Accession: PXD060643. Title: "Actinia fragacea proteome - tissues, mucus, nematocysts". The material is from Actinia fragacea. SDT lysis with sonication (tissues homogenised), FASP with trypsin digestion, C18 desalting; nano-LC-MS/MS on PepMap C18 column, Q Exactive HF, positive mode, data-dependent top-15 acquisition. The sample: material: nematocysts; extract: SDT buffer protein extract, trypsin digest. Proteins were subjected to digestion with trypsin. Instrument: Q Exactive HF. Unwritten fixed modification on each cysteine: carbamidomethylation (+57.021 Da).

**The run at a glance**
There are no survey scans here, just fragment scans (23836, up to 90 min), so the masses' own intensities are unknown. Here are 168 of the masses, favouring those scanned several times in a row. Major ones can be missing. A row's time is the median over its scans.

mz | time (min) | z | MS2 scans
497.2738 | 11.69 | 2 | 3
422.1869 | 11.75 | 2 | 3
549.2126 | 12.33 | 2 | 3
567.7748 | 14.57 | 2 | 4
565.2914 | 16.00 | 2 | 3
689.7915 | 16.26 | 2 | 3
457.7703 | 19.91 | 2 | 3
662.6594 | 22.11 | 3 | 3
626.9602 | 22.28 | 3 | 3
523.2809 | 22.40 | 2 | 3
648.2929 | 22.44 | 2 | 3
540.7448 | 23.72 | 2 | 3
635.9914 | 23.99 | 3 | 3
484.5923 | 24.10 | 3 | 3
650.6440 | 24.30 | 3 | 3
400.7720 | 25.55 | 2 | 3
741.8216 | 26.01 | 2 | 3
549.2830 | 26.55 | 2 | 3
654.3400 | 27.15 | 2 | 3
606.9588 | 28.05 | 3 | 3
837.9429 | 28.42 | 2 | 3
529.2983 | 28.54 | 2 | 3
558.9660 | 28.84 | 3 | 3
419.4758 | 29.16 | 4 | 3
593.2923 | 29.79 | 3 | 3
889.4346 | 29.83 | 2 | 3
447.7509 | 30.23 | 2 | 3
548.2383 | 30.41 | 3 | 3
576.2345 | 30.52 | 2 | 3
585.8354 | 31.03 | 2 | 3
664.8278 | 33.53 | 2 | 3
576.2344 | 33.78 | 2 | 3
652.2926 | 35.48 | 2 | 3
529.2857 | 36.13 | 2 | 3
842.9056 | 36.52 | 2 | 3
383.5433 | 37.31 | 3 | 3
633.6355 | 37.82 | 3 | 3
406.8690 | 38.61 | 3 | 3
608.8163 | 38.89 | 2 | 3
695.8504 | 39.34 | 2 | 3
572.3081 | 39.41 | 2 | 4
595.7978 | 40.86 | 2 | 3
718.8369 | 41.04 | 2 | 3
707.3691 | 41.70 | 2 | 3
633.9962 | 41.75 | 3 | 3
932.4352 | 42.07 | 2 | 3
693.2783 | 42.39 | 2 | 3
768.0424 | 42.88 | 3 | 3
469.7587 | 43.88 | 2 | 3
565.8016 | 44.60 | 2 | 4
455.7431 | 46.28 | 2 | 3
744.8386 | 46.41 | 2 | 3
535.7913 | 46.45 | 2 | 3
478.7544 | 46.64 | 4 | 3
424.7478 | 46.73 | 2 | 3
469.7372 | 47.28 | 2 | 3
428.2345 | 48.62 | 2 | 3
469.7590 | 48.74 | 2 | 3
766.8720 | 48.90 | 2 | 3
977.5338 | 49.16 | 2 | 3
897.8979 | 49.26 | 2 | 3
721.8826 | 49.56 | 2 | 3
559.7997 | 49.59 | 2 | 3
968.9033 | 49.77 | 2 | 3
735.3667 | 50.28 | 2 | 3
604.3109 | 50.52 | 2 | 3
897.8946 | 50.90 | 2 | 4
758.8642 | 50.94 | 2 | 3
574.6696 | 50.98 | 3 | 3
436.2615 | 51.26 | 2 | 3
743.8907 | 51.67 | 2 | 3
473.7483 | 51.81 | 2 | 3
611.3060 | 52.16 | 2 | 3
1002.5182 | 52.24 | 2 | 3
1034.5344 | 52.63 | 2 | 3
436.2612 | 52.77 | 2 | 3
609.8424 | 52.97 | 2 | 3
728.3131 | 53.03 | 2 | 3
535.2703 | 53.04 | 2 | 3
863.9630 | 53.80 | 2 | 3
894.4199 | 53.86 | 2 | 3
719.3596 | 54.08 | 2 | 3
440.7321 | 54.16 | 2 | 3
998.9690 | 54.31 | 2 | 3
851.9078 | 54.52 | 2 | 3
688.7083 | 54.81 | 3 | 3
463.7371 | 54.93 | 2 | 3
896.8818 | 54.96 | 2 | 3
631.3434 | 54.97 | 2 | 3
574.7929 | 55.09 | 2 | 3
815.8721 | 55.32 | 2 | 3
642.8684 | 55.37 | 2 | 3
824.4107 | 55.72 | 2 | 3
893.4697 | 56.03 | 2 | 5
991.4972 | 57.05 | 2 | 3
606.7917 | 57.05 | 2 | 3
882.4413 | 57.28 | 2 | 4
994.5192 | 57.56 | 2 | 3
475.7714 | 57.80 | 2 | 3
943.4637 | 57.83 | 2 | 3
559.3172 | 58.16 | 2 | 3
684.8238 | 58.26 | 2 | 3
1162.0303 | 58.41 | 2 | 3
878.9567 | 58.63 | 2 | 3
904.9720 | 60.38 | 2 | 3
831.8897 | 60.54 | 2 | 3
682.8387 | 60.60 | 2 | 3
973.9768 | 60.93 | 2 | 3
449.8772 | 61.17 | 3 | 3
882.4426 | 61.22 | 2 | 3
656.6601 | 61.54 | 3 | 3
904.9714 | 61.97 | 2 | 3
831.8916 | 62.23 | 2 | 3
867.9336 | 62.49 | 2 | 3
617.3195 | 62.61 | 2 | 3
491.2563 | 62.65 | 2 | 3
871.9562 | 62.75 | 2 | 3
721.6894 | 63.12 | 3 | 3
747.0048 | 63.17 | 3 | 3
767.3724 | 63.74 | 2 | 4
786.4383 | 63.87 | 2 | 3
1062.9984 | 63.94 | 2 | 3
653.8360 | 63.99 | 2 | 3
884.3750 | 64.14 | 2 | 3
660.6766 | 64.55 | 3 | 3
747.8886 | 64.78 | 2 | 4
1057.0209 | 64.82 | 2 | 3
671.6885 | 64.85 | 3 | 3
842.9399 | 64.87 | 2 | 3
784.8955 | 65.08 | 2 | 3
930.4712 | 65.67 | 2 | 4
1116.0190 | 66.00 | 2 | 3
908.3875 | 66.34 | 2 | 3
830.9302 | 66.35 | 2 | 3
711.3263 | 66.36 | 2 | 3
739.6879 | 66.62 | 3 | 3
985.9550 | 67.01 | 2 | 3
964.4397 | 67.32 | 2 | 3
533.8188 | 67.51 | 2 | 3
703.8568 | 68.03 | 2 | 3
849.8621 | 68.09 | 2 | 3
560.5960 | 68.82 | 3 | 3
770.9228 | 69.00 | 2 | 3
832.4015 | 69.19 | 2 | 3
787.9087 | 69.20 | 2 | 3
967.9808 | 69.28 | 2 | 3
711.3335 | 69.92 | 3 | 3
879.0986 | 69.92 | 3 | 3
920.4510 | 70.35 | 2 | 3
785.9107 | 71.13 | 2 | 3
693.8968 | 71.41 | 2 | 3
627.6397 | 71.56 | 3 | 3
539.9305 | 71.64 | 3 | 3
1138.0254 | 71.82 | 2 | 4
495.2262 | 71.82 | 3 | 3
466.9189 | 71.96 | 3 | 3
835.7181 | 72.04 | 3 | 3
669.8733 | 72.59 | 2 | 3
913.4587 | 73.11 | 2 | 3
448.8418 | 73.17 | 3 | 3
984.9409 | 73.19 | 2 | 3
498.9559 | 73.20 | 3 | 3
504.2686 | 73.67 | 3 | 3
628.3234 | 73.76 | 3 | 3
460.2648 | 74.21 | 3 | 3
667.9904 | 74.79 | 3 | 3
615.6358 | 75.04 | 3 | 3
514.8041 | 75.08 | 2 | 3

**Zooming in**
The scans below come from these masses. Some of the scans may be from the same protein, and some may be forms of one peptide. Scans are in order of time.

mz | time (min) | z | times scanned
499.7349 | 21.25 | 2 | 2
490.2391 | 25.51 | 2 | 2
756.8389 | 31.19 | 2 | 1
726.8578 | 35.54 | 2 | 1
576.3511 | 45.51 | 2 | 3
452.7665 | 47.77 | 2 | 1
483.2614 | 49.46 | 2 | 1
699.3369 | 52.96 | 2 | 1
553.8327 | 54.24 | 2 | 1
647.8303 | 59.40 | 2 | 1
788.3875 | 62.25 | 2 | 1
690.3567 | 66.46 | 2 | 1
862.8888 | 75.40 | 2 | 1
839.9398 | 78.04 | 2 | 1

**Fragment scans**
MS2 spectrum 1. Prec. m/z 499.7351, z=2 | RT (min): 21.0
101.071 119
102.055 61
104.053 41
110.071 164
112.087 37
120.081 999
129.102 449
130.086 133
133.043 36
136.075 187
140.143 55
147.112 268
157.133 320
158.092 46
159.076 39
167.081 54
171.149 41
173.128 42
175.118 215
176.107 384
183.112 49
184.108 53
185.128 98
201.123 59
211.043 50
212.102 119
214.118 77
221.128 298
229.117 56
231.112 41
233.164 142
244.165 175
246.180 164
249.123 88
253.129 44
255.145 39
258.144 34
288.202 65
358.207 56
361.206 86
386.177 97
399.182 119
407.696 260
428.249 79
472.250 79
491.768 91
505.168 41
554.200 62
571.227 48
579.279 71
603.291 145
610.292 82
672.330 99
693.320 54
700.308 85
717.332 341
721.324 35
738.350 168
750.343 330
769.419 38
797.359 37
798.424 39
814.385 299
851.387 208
Sequences that fit: {"FTGNSMDVK": 0.99}
Source protein: Calcyclin-binding protein (LOC116299389, A0A6P8I7D9, Actinia tenebrosa)
Peak annotations:
101.071 119 n/a
102.055 61 n/a
104.053 41 imm M
110.071 164 n/a
112.087 37 n/a
120.081 999 imm F
129.102 449 y1-H2O
130.086 133 y1-NH3
133.043 36 n/a
136.075 187 n/a
140.143 55 n/a
147.112 268 y1
157.133 320 n/a
158.092 46 n/a
159.076 39 n/a
167.081 54 n/a
171.149 41 n/a
173.128 42 n/a
175.118 215 n/a
176.107 384 n/a
183.112 49 n/a
184.108 53 n/a
185.128 98 n/a
201.123 59 n/a
211.043 50 n/a
212.102 119 n/a
214.118 77 n/a
221.128 298 a2
229.117 56 n/a
231.112 41 b2-H2O
233.164 142 n/a
244.165 175 n/a
246.180 164 y2
249.123 88 b2
253.129 44 n/a
255.145 39 n/a
258.144 34 n/a
288.202 65 n/a
358.207 56 n/a
361.206 86 y3
386.177 97 n/a
399.182 119 n/a
407.696 260 n/a
428.249 79 n/a
472.250 79 n/a
491.768 91 n/a
505.168 41 n/a
554.200 62 n/a
571.227 48 n/a
579.279 71 y5
603.291 145 n/a
610.292 82 n/a
672.330 99 n/a
693.320 54 y6
700.308 85 n/a
717.332 341 n/a
721.324 35 n/a
738.350 168 n/a
750.343 330 y7
769.419 38 n/a
797.359 37 n/a
798.424 39 n/a
814.385 299 n/a
851.387 208 y8

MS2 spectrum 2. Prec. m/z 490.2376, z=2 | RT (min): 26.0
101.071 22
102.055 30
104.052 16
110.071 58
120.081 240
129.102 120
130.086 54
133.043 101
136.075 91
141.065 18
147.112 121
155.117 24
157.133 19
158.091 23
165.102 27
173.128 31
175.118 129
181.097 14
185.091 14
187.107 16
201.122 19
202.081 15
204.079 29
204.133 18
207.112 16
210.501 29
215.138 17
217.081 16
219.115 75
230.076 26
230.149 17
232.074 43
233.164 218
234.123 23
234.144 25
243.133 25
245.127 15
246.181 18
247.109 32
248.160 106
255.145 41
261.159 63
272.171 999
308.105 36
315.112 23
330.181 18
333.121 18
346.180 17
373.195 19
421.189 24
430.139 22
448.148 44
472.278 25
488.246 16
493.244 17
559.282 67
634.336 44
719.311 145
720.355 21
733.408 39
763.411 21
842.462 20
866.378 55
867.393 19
Sequences that fit: {"IFCATDPR": 0.99}
Source protein: G protein-coupled receptor kinase (LOC116288429, A0A6P8H432, Actinia tenebrosa)
Peak annotations:
101.071 22 n/a
102.055 30 n/a
104.052 16 n/a
110.071 58 n/a
120.081 240 imm F
129.102 120 n/a
130.086 54 n/a
133.043 101 imm C(cam)
136.075 91 n/a
141.065 18 n/a
147.112 121 n/a
155.117 24 n/a
157.133 19 n/a
158.091 23 y1-NH3
165.102 27 n/a
173.128 31 n/a
175.118 129 y1
181.097 14 n/a
185.091 14 n/a
187.107 16 n/a
201.122 19 n/a
202.081 15 n/a
204.079 29 internal CA-CO
204.133 18 n/a
207.112 16 n/a
210.501 29 n/a
215.138 17 n/a
217.081 16 internal TD
219.115 75 n/a
230.076 26 n/a
230.149 17 n/a
232.074 43 internal CA
233.164 218 a2
234.123 23 n/a
234.144 25 n/a
243.133 25 n/a
245.127 15 n/a
246.181 18 n/a
247.109 32 n/a
248.160 106 n/a
255.145 41 y2-NH3
261.159 63 b2
272.171 999 y2
308.105 36 internal FC
315.112 23 internal CAT-H2O
330.181 18 n/a
333.121 18 internal CAT
346.180 17 n/a
373.195 19 n/a
421.189 24 b3
430.139 22 n/a
448.148 44 internal CATD
472.278 25 n/a
488.246 16 y4
493.244 17 n/a
559.282 67 y5
634.336 44 n/a
719.311 145 y6
720.355 21 n/a
733.408 39 n/a
763.411 21 n/a
842.462 20 n/a
866.378 55 y7
867.393 19 n/a

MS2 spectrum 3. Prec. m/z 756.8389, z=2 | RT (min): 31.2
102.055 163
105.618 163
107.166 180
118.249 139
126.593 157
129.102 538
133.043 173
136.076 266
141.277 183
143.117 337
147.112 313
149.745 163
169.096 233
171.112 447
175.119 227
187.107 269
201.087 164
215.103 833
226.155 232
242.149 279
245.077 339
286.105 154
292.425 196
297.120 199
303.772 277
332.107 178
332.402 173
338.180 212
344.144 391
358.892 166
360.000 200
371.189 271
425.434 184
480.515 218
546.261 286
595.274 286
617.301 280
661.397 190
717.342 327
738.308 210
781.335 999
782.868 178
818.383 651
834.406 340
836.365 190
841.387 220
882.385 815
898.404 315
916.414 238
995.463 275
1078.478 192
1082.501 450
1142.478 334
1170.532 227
Sequences that fit: {"VDESSLTGESDM(ox)VK": 0.99}
Source protein: Calcium-transporting ATPase (LOC116299016, A0A6P8ICL2, Actinia tenebrosa)
Peak annotations:
102.055 163 imm E
105.618 163 n/a
107.166 180 n/a
118.249 139 n/a
126.593 157 n/a
129.102 538 y1-H2O
133.043 173 n/a
136.076 266 n/a
141.277 183 n/a
143.117 337 n/a
147.112 313 y1
149.745 163 n/a
169.096 233 n/a
171.112 447 n/a
175.119 227 n/a
187.107 269 a2
201.087 164 n/a
215.103 833 b2
226.155 232 n/a
242.149 279 n/a
245.077 339 n/a
286.105 154 n/a
292.425 196 n/a
297.120 199 n/a
303.772 277 n/a
332.107 178 internal DES
332.402 173 n/a
338.180 212 n/a
344.144 391 b3
358.892 166 n/a
360.000 200 n/a
371.189 271 n/a
425.434 184 n/a
480.515 218 n/a
546.261 286 n/a
595.274 286 y5
617.301 280 n/a
661.397 190 n/a
717.342 327 y7-CH4SO
738.308 210 n/a
781.335 999 y7
782.868 178 n/a
818.383 651 y8-CH4SO
834.406 340 n/a
836.365 190 n/a
841.387 220 n/a
882.385 815 y8
898.404 315 n/a
916.414 238 n/a
995.463 275 y9
1078.478 192 n/a
1082.501 450 y10
1142.478 334 n/a
1170.532 227 n/a

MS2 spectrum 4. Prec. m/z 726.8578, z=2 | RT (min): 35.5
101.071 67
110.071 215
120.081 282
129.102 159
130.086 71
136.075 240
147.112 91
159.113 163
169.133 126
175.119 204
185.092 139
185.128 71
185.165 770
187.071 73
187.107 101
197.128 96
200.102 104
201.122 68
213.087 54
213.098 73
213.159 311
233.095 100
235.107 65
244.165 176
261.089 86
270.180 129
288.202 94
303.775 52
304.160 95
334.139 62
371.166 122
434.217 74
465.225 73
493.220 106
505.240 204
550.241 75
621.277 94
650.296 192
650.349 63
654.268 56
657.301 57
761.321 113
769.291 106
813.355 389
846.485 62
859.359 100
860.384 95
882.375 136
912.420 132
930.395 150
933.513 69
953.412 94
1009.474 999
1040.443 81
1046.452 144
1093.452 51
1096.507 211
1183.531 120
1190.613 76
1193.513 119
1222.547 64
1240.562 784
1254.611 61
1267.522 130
Sequences that fit: {"LVGSSPVYSECVR": 0.90}
Source protein: Exocyst complex component 5 (LOC116299621, A0A6P8I6D6, Actinia tenebrosa)
Peak annotations:
101.071 67 n/a
110.071 215 n/a
120.081 282 n/a
129.102 159 n/a
130.086 71 n/a
136.075 240 imm Y
147.112 91 n/a
159.113 163 n/a
169.133 126 internal PV-CO
175.119 204 y1
185.092 139 internal SP
185.128 71 n/a
185.165 770 a2
187.071 73 n/a
187.107 101 n/a
197.128 96 internal PV
200.102 104 n/a
201.122 68 n/a
213.087 54 n/a
213.098 73 n/a
213.159 311 b2
233.095 100 n/a
235.107 65 n/a
244.165 176 n/a
261.089 86 n/a
270.180 129 b3
288.202 94 n/a
303.775 52 n/a
304.160 95 n/a
334.139 62 n/a
371.166 122 n/a
434.217 74 y3
465.225 73 n/a
493.220 106 n/a
505.240 204 y8++
550.241 75 n/a
621.277 94 n/a
650.296 192 y5
650.349 63 n/a
654.268 56 n/a
657.301 57 n/a
761.321 113 n/a
769.291 106 n/a
813.355 389 y6
846.485 62 n/a
859.359 100 n/a
860.384 95 n/a
882.375 136 n/a
912.420 132 y7
930.395 150 n/a
933.513 69 n/a
953.412 94 n/a
1009.474 999 y8
1040.443 81 n/a
1046.452 144 n/a
1093.452 51 n/a
1096.507 211 y9
1183.531 120 y10
1190.613 76 n/a
1193.513 119 n/a
1222.547 64 y11-H2O
1240.562 784 y11
1254.611 61 n/a
1267.522 130 n/a

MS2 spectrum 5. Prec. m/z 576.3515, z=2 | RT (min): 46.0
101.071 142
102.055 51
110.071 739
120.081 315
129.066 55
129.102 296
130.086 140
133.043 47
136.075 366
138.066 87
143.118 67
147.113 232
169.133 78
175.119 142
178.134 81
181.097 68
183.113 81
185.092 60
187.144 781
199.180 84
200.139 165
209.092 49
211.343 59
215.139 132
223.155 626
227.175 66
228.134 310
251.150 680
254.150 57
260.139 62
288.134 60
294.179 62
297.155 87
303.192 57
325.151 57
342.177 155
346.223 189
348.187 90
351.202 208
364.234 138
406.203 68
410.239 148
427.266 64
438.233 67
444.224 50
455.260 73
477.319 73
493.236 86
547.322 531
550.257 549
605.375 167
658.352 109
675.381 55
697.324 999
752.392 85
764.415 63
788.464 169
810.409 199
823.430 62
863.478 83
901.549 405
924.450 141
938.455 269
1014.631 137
Sequences that fit: {"HLIIQPVGFK": 0.75}
Peak annotations:
101.071 142 imm Q
102.055 51 n/a
110.071 739 imm H
120.081 315 imm F
129.066 55 n/a
129.102 296 y1-H2O
130.086 140 y1-NH3
133.043 47 n/a
136.075 366 n/a
138.066 87 n/a
143.118 67 n/a
147.113 232 y1
169.133 78 n/a
175.119 142 n/a
178.134 81 n/a
181.097 68 n/a
183.113 81 n/a
185.092 60 n/a
187.144 781 n/a
199.180 84 internal LI-CO
200.139 165 n/a
209.092 49 n/a
211.343 59 n/a
215.139 132 n/a
223.155 626 a2
227.175 66 internal LI
228.134 310 n/a
251.150 680 b2
254.150 57 internal PVG
260.139 62 n/a
288.134 60 n/a
294.179 62 y2
297.155 87 n/a
303.192 57 b5++
325.151 57 n/a
342.177 155 n/a
346.223 189 b3-H2O
348.187 90 n/a
351.202 208 y3
364.234 138 b3
406.203 68 n/a
410.239 148 n/a
427.266 64 n/a
438.233 67 n/a
444.224 50 n/a
455.260 73 n/a
477.319 73 b4
493.236 86 n/a
547.322 531 y5
550.257 549 n/a
605.375 167 b5
658.352 109 y6-NH3
675.381 55 y6
697.324 999 n/a
752.392 85 n/a
764.415 63 n/a
788.464 169 y7
810.409 199 n/a
823.430 62 n/a
863.478 83 n/a
901.549 405 y8
924.450 141 n/a
938.455 269 n/a
1014.631 137 y9

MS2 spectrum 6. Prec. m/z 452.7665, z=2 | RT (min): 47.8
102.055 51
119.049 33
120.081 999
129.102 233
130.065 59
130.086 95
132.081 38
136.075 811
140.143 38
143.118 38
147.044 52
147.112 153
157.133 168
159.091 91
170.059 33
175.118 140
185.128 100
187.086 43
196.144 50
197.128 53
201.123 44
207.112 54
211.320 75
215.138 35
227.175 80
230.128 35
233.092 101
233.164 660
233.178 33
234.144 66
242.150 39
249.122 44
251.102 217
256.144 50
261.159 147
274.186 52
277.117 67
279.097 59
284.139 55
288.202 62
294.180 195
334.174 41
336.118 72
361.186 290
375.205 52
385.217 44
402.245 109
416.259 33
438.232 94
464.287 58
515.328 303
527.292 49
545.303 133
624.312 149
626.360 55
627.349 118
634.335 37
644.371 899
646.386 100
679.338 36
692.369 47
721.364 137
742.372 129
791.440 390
Sequences that fit: {"LFEIQRV": 0.98}
Source protein: Protein HID1-like (LOC116308631, A0A6P8J5J1, Actinia tenebrosa)
Peak annotations:
102.055 51 imm E
119.049 33 n/a
120.081 999 imm F
129.102 233 n/a
130.065 59 n/a
130.086 95 n/a
132.081 38 n/a
136.075 811 n/a
140.143 38 n/a
143.118 38 n/a
147.044 52 n/a
147.112 153 n/a
157.133 168 n/a
159.091 91 n/a
170.059 33 n/a
175.118 140 n/a
185.128 100 n/a
187.086 43 n/a
196.144 50 n/a
197.128 53 n/a
201.123 44 n/a
207.112 54 n/a
211.320 75 n/a
215.138 35 n/a
227.175 80 n/a
230.128 35 n/a
233.092 101 n/a
233.164 660 a2
233.178 33 n/a
234.144 66 n/a
242.150 39 internal IQ
249.122 44 internal FE-CO
251.102 217 n/a
256.144 50 n/a
261.159 147 b2
274.186 52 y2
277.117 67 internal FE
279.097 59 n/a
284.139 55 n/a
288.202 62 n/a
294.180 195 n/a
334.174 41 n/a
336.118 72 n/a
361.186 290 n/a
375.205 52 n/a
385.217 44 y3-NH3
402.245 109 y3
416.259 33 n/a
438.232 94 n/a
464.287 58 n/a
515.328 303 y4
527.292 49 internal EIQR
545.303 133 n/a
624.312 149 n/a
626.360 55 y5-H2O
627.349 118 y5-NH3
634.335 37 n/a
644.371 899 y5
646.386 100 n/a
679.338 36 n/a
692.369 47 n/a
721.364 137 n/a
742.372 129 n/a
791.440 390 y6

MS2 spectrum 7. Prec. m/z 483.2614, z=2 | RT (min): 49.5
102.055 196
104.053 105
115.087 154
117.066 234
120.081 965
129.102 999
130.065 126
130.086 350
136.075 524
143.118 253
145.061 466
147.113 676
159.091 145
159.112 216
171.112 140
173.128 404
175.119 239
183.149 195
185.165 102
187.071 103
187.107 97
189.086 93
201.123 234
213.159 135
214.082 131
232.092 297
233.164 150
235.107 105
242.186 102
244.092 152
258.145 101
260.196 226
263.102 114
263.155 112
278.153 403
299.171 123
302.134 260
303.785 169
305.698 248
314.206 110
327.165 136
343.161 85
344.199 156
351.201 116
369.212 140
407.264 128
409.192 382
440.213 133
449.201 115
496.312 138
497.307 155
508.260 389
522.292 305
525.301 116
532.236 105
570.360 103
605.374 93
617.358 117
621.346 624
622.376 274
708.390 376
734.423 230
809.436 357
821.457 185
Sequences that fit: {"SGSLLVMMK": 0.99}
Source protein: Calcyclin-binding protein (LOC116299389, A0A6P8I7D9, Actinia tenebrosa)
Peak annotations:
102.055 196 n/a
104.053 105 imm M
115.087 154 n/a
117.066 234 a2
120.081 965 n/a
129.102 999 y1-H2O
130.065 126 n/a
130.086 350 y1-NH3
136.075 524 n/a
143.118 253 n/a
145.061 466 b2
147.113 676 y1
159.091 145 n/a
159.112 216 n/a
171.112 140 n/a
173.128 404 n/a
175.119 239 n/a
183.149 195 n/a
185.165 102 n/a
187.071 103 n/a
187.107 97 n/a
189.086 93 n/a
201.123 234 n/a
213.159 135 n/a
214.082 131 b3-H2O
232.092 297 b3
233.164 150 n/a
235.107 105 n/a
242.186 102 n/a
244.092 152 n/a
258.145 101 internal GSL
260.196 226 n/a
263.102 114 n/a
263.155 112 n/a
278.153 403 y2
299.171 123 n/a
302.134 260 n/a
303.785 169 n/a
305.698 248 n/a
314.206 110 internal SLL
327.165 136 b4-H2O
343.161 85 n/a
344.199 156 internal LVM
351.201 116 n/a
369.212 140 n/a
407.264 128 n/a
409.192 382 y3
440.213 133 n/a
449.201 115 n/a
496.312 138 n/a
497.307 155 n/a
508.260 389 y4
522.292 305 n/a
525.301 116 n/a
532.236 105 n/a
570.360 103 n/a
605.374 93 n/a
617.358 117 n/a
621.346 624 y5
622.376 274 n/a
708.390 376 n/a
734.423 230 y6
809.436 357 n/a
821.457 185 y7

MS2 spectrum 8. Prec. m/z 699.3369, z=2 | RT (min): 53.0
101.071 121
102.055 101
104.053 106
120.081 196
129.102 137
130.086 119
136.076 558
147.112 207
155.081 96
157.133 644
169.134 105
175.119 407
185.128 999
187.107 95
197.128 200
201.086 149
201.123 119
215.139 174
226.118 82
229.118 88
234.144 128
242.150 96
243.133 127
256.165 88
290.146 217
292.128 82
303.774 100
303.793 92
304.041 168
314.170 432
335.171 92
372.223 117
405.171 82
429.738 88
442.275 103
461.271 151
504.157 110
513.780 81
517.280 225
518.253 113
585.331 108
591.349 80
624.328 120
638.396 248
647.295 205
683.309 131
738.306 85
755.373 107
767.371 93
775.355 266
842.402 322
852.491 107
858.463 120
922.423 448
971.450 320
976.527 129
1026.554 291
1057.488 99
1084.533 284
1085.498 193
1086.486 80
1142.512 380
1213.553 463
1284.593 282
Sequences that fit: {"IAAGYFQELDDR": 0.99}
Source protein: Exocyst complex component 5 (LOC116299621, A0A6P8I6D6, Actinia tenebrosa)
Peak annotations:
101.071 121 imm Q
102.055 101 imm E
104.053 106 n/a
120.081 196 imm F
129.102 137 n/a
130.086 119 n/a
136.076 558 imm Y
147.112 207 n/a
155.081 96 n/a
157.133 644 a2
169.134 105 n/a
175.119 407 y1
185.128 999 b2
187.107 95 n/a
197.128 200 n/a
201.086 149 n/a
201.123 119 internal LD-CO
215.139 174 internal EL-CO
226.118 82 n/a
229.118 88 internal LD
234.144 128 n/a
242.150 96 n/a
243.133 127 internal EL
256.165 88 b3
290.146 217 y2
292.128 82 internal AGY
303.774 100 n/a
303.793 92 n/a
304.041 168 n/a
314.170 432 n/a
335.171 92 n/a
372.223 117 n/a
405.171 82 y3
429.738 88 n/a
442.275 103 n/a
461.271 151 n/a
504.157 110 n/a
513.780 81 n/a
517.280 225 n/a
518.253 113 y4
585.331 108 n/a
591.349 80 n/a
624.328 120 n/a
638.396 248 n/a
647.295 205 y5
683.309 131 n/a
738.306 85 n/a
755.373 107 n/a
767.371 93 n/a
775.355 266 y6
842.402 322 n/a
852.491 107 n/a
858.463 120 n/a
922.423 448 y7
971.450 320 n/a
976.527 129 n/a
1026.554 291 n/a
1057.488 99 n/a
1084.533 284 n/a
1085.498 193 y8
1086.486 80 n/a
1142.512 380 y9
1213.553 463 y10
1284.593 282 y11

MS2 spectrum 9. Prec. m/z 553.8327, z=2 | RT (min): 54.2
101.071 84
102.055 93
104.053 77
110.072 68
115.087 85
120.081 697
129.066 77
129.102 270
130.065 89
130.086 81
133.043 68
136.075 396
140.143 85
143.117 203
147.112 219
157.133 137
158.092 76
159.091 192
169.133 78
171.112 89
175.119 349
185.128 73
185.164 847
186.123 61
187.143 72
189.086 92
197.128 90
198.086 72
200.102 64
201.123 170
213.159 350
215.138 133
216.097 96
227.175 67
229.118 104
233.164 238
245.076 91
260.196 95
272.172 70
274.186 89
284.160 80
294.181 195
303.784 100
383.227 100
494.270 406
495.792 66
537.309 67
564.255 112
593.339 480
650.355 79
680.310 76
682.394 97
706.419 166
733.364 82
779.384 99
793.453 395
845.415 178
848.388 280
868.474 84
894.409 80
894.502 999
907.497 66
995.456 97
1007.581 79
Sequences that fit: {"VLTSLVGYVR": 0.99}
Source protein: Exocyst complex component 5 (LOC116299621, A0A6P8I6D6, Actinia tenebrosa)
Peak annotations:
101.071 84 n/a
102.055 93 n/a
104.053 77 n/a
110.072 68 n/a
115.087 85 n/a
120.081 697 n/a
129.066 77 n/a
129.102 270 n/a
130.065 89 n/a
130.086 81 n/a
133.043 68 n/a
136.075 396 imm Y
140.143 85 n/a
143.117 203 n/a
147.112 219 n/a
157.133 137 n/a
158.092 76 y1-NH3
159.091 192 n/a
169.133 78 n/a
171.112 89 n/a
175.119 349 y1
185.128 73 n/a
185.164 847 a2
186.123 61 n/a
187.143 72 internal LT-CO
189.086 92 internal TS
197.128 90 internal LT-H2O
198.086 72 n/a
200.102 64 n/a
201.123 170 internal SL
213.159 350 b2
215.138 133 internal LT
216.097 96 n/a
227.175 67 n/a
229.118 104 n/a
233.164 238 n/a
245.076 91 n/a
260.196 95 n/a
272.172 70 n/a
274.186 89 y2
284.160 80 n/a
294.181 195 n/a
303.784 100 n/a
383.227 100 b4-H2O
494.270 406 y4
495.792 66 n/a
537.309 67 n/a
564.255 112 n/a
593.339 480 y5
650.355 79 n/a
680.310 76 n/a
682.394 97 n/a
706.419 166 y6
733.364 82 n/a
779.384 99 n/a
793.453 395 y7
845.415 178 n/a
848.388 280 n/a
868.474 84 n/a
894.409 80 n/a
894.502 999 y8
907.497 66 n/a
995.456 97 n/a
1007.581 79 y9

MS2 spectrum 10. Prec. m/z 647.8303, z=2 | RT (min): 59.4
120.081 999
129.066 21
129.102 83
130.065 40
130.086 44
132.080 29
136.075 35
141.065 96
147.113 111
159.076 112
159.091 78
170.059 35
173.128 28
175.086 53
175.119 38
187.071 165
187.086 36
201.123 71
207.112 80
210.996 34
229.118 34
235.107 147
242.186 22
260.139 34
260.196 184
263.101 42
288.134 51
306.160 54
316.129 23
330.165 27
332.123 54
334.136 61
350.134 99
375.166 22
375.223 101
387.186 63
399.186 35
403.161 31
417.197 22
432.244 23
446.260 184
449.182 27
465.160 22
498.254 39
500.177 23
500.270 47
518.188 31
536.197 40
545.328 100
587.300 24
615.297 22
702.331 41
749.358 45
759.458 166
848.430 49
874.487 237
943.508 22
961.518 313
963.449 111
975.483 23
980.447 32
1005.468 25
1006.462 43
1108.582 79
Sequences that fit: {"ADFSDITVADLK": 0.99}
Source protein: Calcium-transporting ATPase (LOC116299016, A0A6P8ICL2, Actinia tenebrosa)
Peak annotations:
120.081 999 imm F
129.066 21 n/a
129.102 83 y1-H2O
130.065 40 n/a
130.086 44 y1-NH3
132.080 29 n/a
136.075 35 n/a
141.065 96 n/a
147.113 111 y1
159.076 112 a2
159.091 78 n/a
170.059 35 n/a
173.128 28 internal TV-CO
175.086 53 n/a
175.119 38 n/a
187.071 165 b2
187.086 36 n/a
201.123 71 internal TV
207.112 80 internal FS-CO
210.996 34 n/a
229.118 34 internal DI
235.107 147 internal FS
242.186 22 y2-H2O
260.139 34 n/a
260.196 184 y2
263.101 42 internal DF
288.134 51 n/a
306.160 54 n/a
316.129 23 b3-H2O
330.165 27 internal DIT
332.123 54 internal DFS-H2O
334.136 61 b3
350.134 99 internal DFS
375.166 22 n/a
375.223 101 y3
387.186 63 internal TVAD
399.186 35 n/a
403.161 31 b4-H2O
417.197 22 internal SDIT
432.244 23 n/a
446.260 184 y4
449.182 27 n/a
465.160 22 internal DFSD
498.254 39 n/a
500.177 23 n/a
500.270 47 n/a
518.188 31 b5-H2O
536.197 40 b5
545.328 100 y5
587.300 24 n/a
615.297 22 n/a
702.331 41 n/a
749.358 45 n/a
759.458 166 y7
848.430 49 n/a
874.487 237 y8
943.508 22 y9-H2O
961.518 313 y9
963.449 111 n/a
975.483 23 n/a
980.447 32 n/a
1005.468 25 n/a
1006.462 43 n/a
1108.582 79 y10

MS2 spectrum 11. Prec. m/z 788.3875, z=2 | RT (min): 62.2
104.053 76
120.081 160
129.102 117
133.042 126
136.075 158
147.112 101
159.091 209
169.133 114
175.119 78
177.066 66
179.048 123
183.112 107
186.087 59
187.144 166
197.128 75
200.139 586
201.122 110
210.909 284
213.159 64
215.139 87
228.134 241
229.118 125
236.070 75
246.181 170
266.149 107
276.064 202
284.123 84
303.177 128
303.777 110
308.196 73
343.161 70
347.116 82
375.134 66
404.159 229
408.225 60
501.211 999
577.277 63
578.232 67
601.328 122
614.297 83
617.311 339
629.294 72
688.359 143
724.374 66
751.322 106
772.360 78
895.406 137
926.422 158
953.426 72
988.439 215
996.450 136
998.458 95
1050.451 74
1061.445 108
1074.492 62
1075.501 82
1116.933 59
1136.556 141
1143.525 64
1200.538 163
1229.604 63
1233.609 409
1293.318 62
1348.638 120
Sequences that fit: {"NIDPPIWYDTDVK": 0.99}
Source protein: Protein HID1-like (LOC116308631, A0A6P8J5J1, Actinia tenebrosa)
Peak annotations:
104.053 76 n/a
120.081 160 n/a
129.102 117 y1-H2O
133.042 126 n/a
136.075 158 imm Y
147.112 101 y1
159.091 209 imm W
169.133 114 n/a
175.119 78 n/a
177.066 66 n/a
179.048 123 n/a
183.112 107 n/a
186.087 59 n/a
187.144 166 n/a
197.128 75 n/a
200.139 586 a2
201.122 110 n/a
210.909 284 n/a
213.159 64 n/a
215.139 87 n/a
228.134 241 b2
229.118 125 n/a
236.070 75 n/a
246.181 170 y2
266.149 107 n/a
276.064 202 n/a
284.123 84 n/a
303.177 128 n/a
303.777 110 n/a
308.196 73 internal PPI
343.161 70 b3
347.116 82 n/a
375.134 66 n/a
404.159 229 n/a
408.225 60 n/a
501.211 999 n/a
577.277 63 y5
578.232 67 n/a
601.328 122 n/a
614.297 83 n/a
617.311 339 y10++
629.294 72 n/a
688.359 143 n/a
724.374 66 n/a
751.322 106 n/a
772.360 78 internal PPIWYD
895.406 137 n/a
926.422 158 y7
953.426 72 n/a
988.439 215 n/a
996.450 136 n/a
998.458 95 n/a
1050.451 74 n/a
1061.445 108 n/a
1074.492 62 n/a
1075.501 82 n/a
1116.933 59 n/a
1136.556 141 y9
1143.525 64 n/a
1200.538 163 n/a
1229.604 63 n/a
1233.609 409 y10
1293.318 62 n/a
1348.638 120 y11

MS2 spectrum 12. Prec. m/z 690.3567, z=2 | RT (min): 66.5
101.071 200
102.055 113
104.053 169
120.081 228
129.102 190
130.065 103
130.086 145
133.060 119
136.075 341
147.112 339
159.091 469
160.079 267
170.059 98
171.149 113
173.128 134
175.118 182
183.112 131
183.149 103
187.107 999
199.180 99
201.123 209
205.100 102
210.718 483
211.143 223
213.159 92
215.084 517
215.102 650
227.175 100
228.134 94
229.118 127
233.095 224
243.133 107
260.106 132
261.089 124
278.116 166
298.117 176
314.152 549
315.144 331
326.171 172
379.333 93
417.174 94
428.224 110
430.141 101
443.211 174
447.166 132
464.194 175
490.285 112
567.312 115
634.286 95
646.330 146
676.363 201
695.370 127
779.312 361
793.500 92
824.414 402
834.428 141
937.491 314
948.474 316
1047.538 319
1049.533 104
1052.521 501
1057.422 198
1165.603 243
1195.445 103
Sequences that fit: {"DVLDIEQFSSVK": 0.99}
Source protein: G protein-coupled receptor kinase (LOC116288429, A0A6P8H432, Actinia tenebrosa)
Peak annotations:
101.071 200 imm Q
102.055 113 imm E
104.053 169 n/a
120.081 228 imm F
129.102 190 y1-H2O
130.065 103 n/a
130.086 145 y1-NH3
133.060 119 n/a
136.075 341 n/a
147.112 339 y1
159.091 469 n/a
160.079 267 n/a
170.059 98 n/a
171.149 113 n/a
173.128 134 n/a
175.118 182 n/a
183.112 131 n/a
183.149 103 n/a
187.107 999 a2
199.180 99 n/a
201.123 209 n/a
205.100 102 n/a
210.718 483 n/a
211.143 223 n/a
213.159 92 n/a
215.084 517 n/a
215.102 650 b2
227.175 100 n/a
228.134 94 n/a
229.118 127 n/a
233.095 224 n/a
243.133 107 n/a
260.106 132 n/a
261.089 124 n/a
278.116 166 n/a
298.117 176 n/a
314.152 549 n/a
315.144 331 n/a
326.171 172 n/a
379.333 93 n/a
417.174 94 n/a
428.224 110 n/a
430.141 101 n/a
443.211 174 b4
447.166 132 n/a
464.194 175 n/a
490.285 112 n/a
567.312 115 y5
634.286 95 n/a
646.330 146 n/a
676.363 201 n/a
695.370 127 y6
779.312 361 n/a
793.500 92 n/a
824.414 402 y7
834.428 141 n/a
937.491 314 y8
948.474 316 n/a
1047.538 319 n/a
1049.533 104 n/a
1052.521 501 y9
1057.422 198 n/a
1165.603 243 y10
1195.445 103 n/a

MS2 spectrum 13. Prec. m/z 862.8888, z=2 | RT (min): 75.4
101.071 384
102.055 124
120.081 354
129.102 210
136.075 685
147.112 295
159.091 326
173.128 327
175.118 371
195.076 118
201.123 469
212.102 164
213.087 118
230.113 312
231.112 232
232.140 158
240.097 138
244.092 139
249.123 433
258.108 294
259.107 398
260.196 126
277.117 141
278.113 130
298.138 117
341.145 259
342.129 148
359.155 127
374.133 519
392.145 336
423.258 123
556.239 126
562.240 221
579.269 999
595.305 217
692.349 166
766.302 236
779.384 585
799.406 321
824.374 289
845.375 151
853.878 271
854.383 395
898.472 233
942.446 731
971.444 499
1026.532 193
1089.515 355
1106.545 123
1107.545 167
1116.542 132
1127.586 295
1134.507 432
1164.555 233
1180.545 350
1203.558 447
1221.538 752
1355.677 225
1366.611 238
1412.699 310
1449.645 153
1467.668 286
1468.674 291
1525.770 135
Sequences that fit: {"QETYNFYSLPFCR": 0.99}
Source protein: Transmembrane 9 superfamily member (LOC116290638, A0A6P8HLT7, Actinia tenebrosa)
Peak annotations:
101.071 384 a1
102.055 124 imm E
120.081 354 imm F
129.102 210 n/a
136.075 685 imm Y
147.112 295 n/a
159.091 326 n/a
173.128 327 n/a
175.118 371 y1
195.076 118 n/a
201.123 469 n/a
212.102 164 n/a
213.087 118 n/a
230.113 312 a2
231.112 232 n/a
232.140 158 n/a
240.097 138 b2-H2O
244.092 139 n/a
249.123 433 n/a
258.108 294 b2
259.107 398 n/a
260.196 126 n/a
277.117 141 n/a
278.113 130 internal YN
298.138 117 n/a
341.145 259 b3-H2O
342.129 148 b3-NH3
359.155 127 b3
374.133 519 n/a
392.145 336 n/a
423.258 123 n/a
556.239 126 n/a
562.240 221 y4-NH3
579.269 999 y4
595.305 217 n/a
692.349 166 y5
766.302 236 b6-NH3
779.384 585 y6
799.406 321 n/a
824.374 289 n/a
845.375 151 n/a
853.878 271 precursor-H2O++
854.383 395 precursor-H2O++ iso1
898.472 233 n/a
942.446 731 y7
971.444 499 n/a
1026.532 193 n/a
1089.515 355 y8
1106.545 123 n/a
1107.545 167 n/a
1116.542 132 n/a
1127.586 295 n/a
1134.507 432 n/a
1164.555 233 n/a
1180.545 350 n/a
1203.558 447 y9
1221.538 752 n/a
1355.677 225 n/a
1366.611 238 y10
1412.699 310 n/a
1449.645 153 y11-H2O
1467.668 286 y11
1468.674 291 y11 iso1
1525.770 135 n/a
Likely also present: TVLGPMTQVSNIYFR [z=2] - b2 (201.123), y6 (799.406), y7 (898.472), y8 (1026.532), y9 (1127.586), y11 (1355.677), y12 (1412.699), y13 (1525.770)

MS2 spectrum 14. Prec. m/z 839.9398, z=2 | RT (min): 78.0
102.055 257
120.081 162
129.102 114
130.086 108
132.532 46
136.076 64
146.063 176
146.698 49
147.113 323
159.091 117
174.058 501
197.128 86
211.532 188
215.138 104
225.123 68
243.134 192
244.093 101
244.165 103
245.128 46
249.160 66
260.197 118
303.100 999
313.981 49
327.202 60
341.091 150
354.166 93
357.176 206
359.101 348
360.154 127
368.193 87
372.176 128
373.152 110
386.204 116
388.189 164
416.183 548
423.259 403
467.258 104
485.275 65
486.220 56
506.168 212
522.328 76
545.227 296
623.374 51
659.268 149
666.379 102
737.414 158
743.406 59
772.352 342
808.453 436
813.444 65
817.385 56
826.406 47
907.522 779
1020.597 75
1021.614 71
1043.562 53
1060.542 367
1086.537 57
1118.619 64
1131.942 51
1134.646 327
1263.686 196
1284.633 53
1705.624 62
Sequences that fit: {"(ac)-MELENIVANTVYIK": 0.99}
Source protein: G protein-coupled receptor kinase (LOC116288429, A0A6P8H432, Actinia tenebrosa)
Peak annotations:
102.055 257 imm E
120.081 162 n/a
129.102 114 y1-H2O
130.086 108 y1-NH3
132.532 46 n/a
136.076 64 imm Y
146.063 176 a1
146.698 49 n/a
147.113 323 y1
159.091 117 n/a
174.058 501 b1
197.128 86 n/a
211.532 188 n/a
215.138 104 internal EL-CO
225.123 68 internal EL-H2O
243.134 192 internal EL
244.093 101 internal EN
244.165 103 n/a
245.128 46 n/a
249.160 66 n/a
260.197 118 y2
303.100 999 b2
313.981 49 n/a
327.202 60 internal NIV
341.091 150 n/a
354.166 93 internal ELE-H2O
357.176 206 internal LEN
359.101 348 n/a
360.154 127 n/a
368.193 87 n/a
372.176 128 internal ELE
373.152 110 n/a
386.204 116 internal VANT
388.189 164 a3
416.183 548 b3
423.259 403 y3
467.258 104 n/a
485.275 65 n/a
486.220 56 internal ELEN
506.168 212 n/a
522.328 76 y4
545.227 296 b4
623.374 51 y5
659.268 149 b5
666.379 102 n/a
737.414 158 y6
743.406 59 n/a
772.352 342 b6
808.453 436 y7
813.444 65 n/a
817.385 56 n/a
826.406 47 n/a
907.522 779 y8
1020.597 75 y9
1021.614 71 n/a
1043.562 53 n/a
1060.542 367 n/a
1086.537 57 n/a
1118.619 64 n/a
1131.942 51 n/a
1134.646 327 y10
1263.686 196 y11
1284.633 53 n/a
1705.624 62 n/a

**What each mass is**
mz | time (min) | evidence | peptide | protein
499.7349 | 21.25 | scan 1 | FTGNSMDVK | Calcyclin-binding protein (A0A6P8I7D9)
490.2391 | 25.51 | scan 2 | IFCATDPR | G protein-coupled receptor kinase (A0A6P8H432)
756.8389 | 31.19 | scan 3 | VDESSLTGESDM(ox)VK | Calcium-transporting ATPase (A0A6P8ICL2)
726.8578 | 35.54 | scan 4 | LVGSSPVYSECVR | Exocyst complex component 5 (A0A6P8I6D6)
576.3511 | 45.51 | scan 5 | HLIIQPVGFK (uncertain) | -
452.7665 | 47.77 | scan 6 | LFEIQRV | Protein HID1-like (A0A6P8J5J1)
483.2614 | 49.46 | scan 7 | SGSLLVMMK | Calcyclin-binding protein (A0A6P8I7D9)
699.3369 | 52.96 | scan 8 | IAAGYFQELDDR | Exocyst complex component 5 (A0A6P8I6D6)
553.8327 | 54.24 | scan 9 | VLTSLVGYVR | Exocyst complex component 5 (A0A6P8I6D6)
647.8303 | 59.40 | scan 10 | ADFSDITVADLK | Calcium-transporting ATPase (A0A6P8ICL2)
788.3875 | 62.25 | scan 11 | NIDPPIWYDTDVK | Protein HID1-like (A0A6P8J5J1)
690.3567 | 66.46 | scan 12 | DVLDIEQFSSVK | G protein-coupled receptor kinase (A0A6P8H432)
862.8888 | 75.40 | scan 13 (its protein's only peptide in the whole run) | QETYNFYSLPFCR | Transmembrane 9 superfamily member (A0A6P8HLT7) (rests on one peptide)
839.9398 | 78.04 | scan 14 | (ac)-MELENIVANTVYIK | G protein-coupled receptor kinase (A0A6P8H432)

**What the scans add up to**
- Scans 1 and 7: 2 peptides of Calcyclin-binding protein (LOC116299389, A0A6P8I7D9, Actinia tenebrosa). These scans cover residues 113-121 and 152-160 of its 232 residues.
- Scans 2, 12 and 14: 3 peptides of G protein-coupled receptor kinase (LOC116288429, A0A6P8H432, Actinia tenebrosa). These scans cover residues 1-14, 68-75 and 487-498 of its 573 residues.
- Scans 3 and 10: 2 peptides of Calcium-transporting ATPase (LOC116299016, A0A6P8ICL2, Actinia tenebrosa). These scans cover residues 25-36 and 226-239 of its 1142 residues.
- Scans 4, 8 and 9: 3 peptides of Exocyst complex component 5 (LOC116299621, A0A6P8I6D6, Actinia tenebrosa). These scans cover residues 90-101, 508-520 and 540-549 of its 711 residues.
- Scans 6 and 11: 2 peptides of Protein HID1-like (LOC116308631, A0A6P8J5J1, Actinia tenebrosa). These scans cover residues 752-771 of its 771 residues.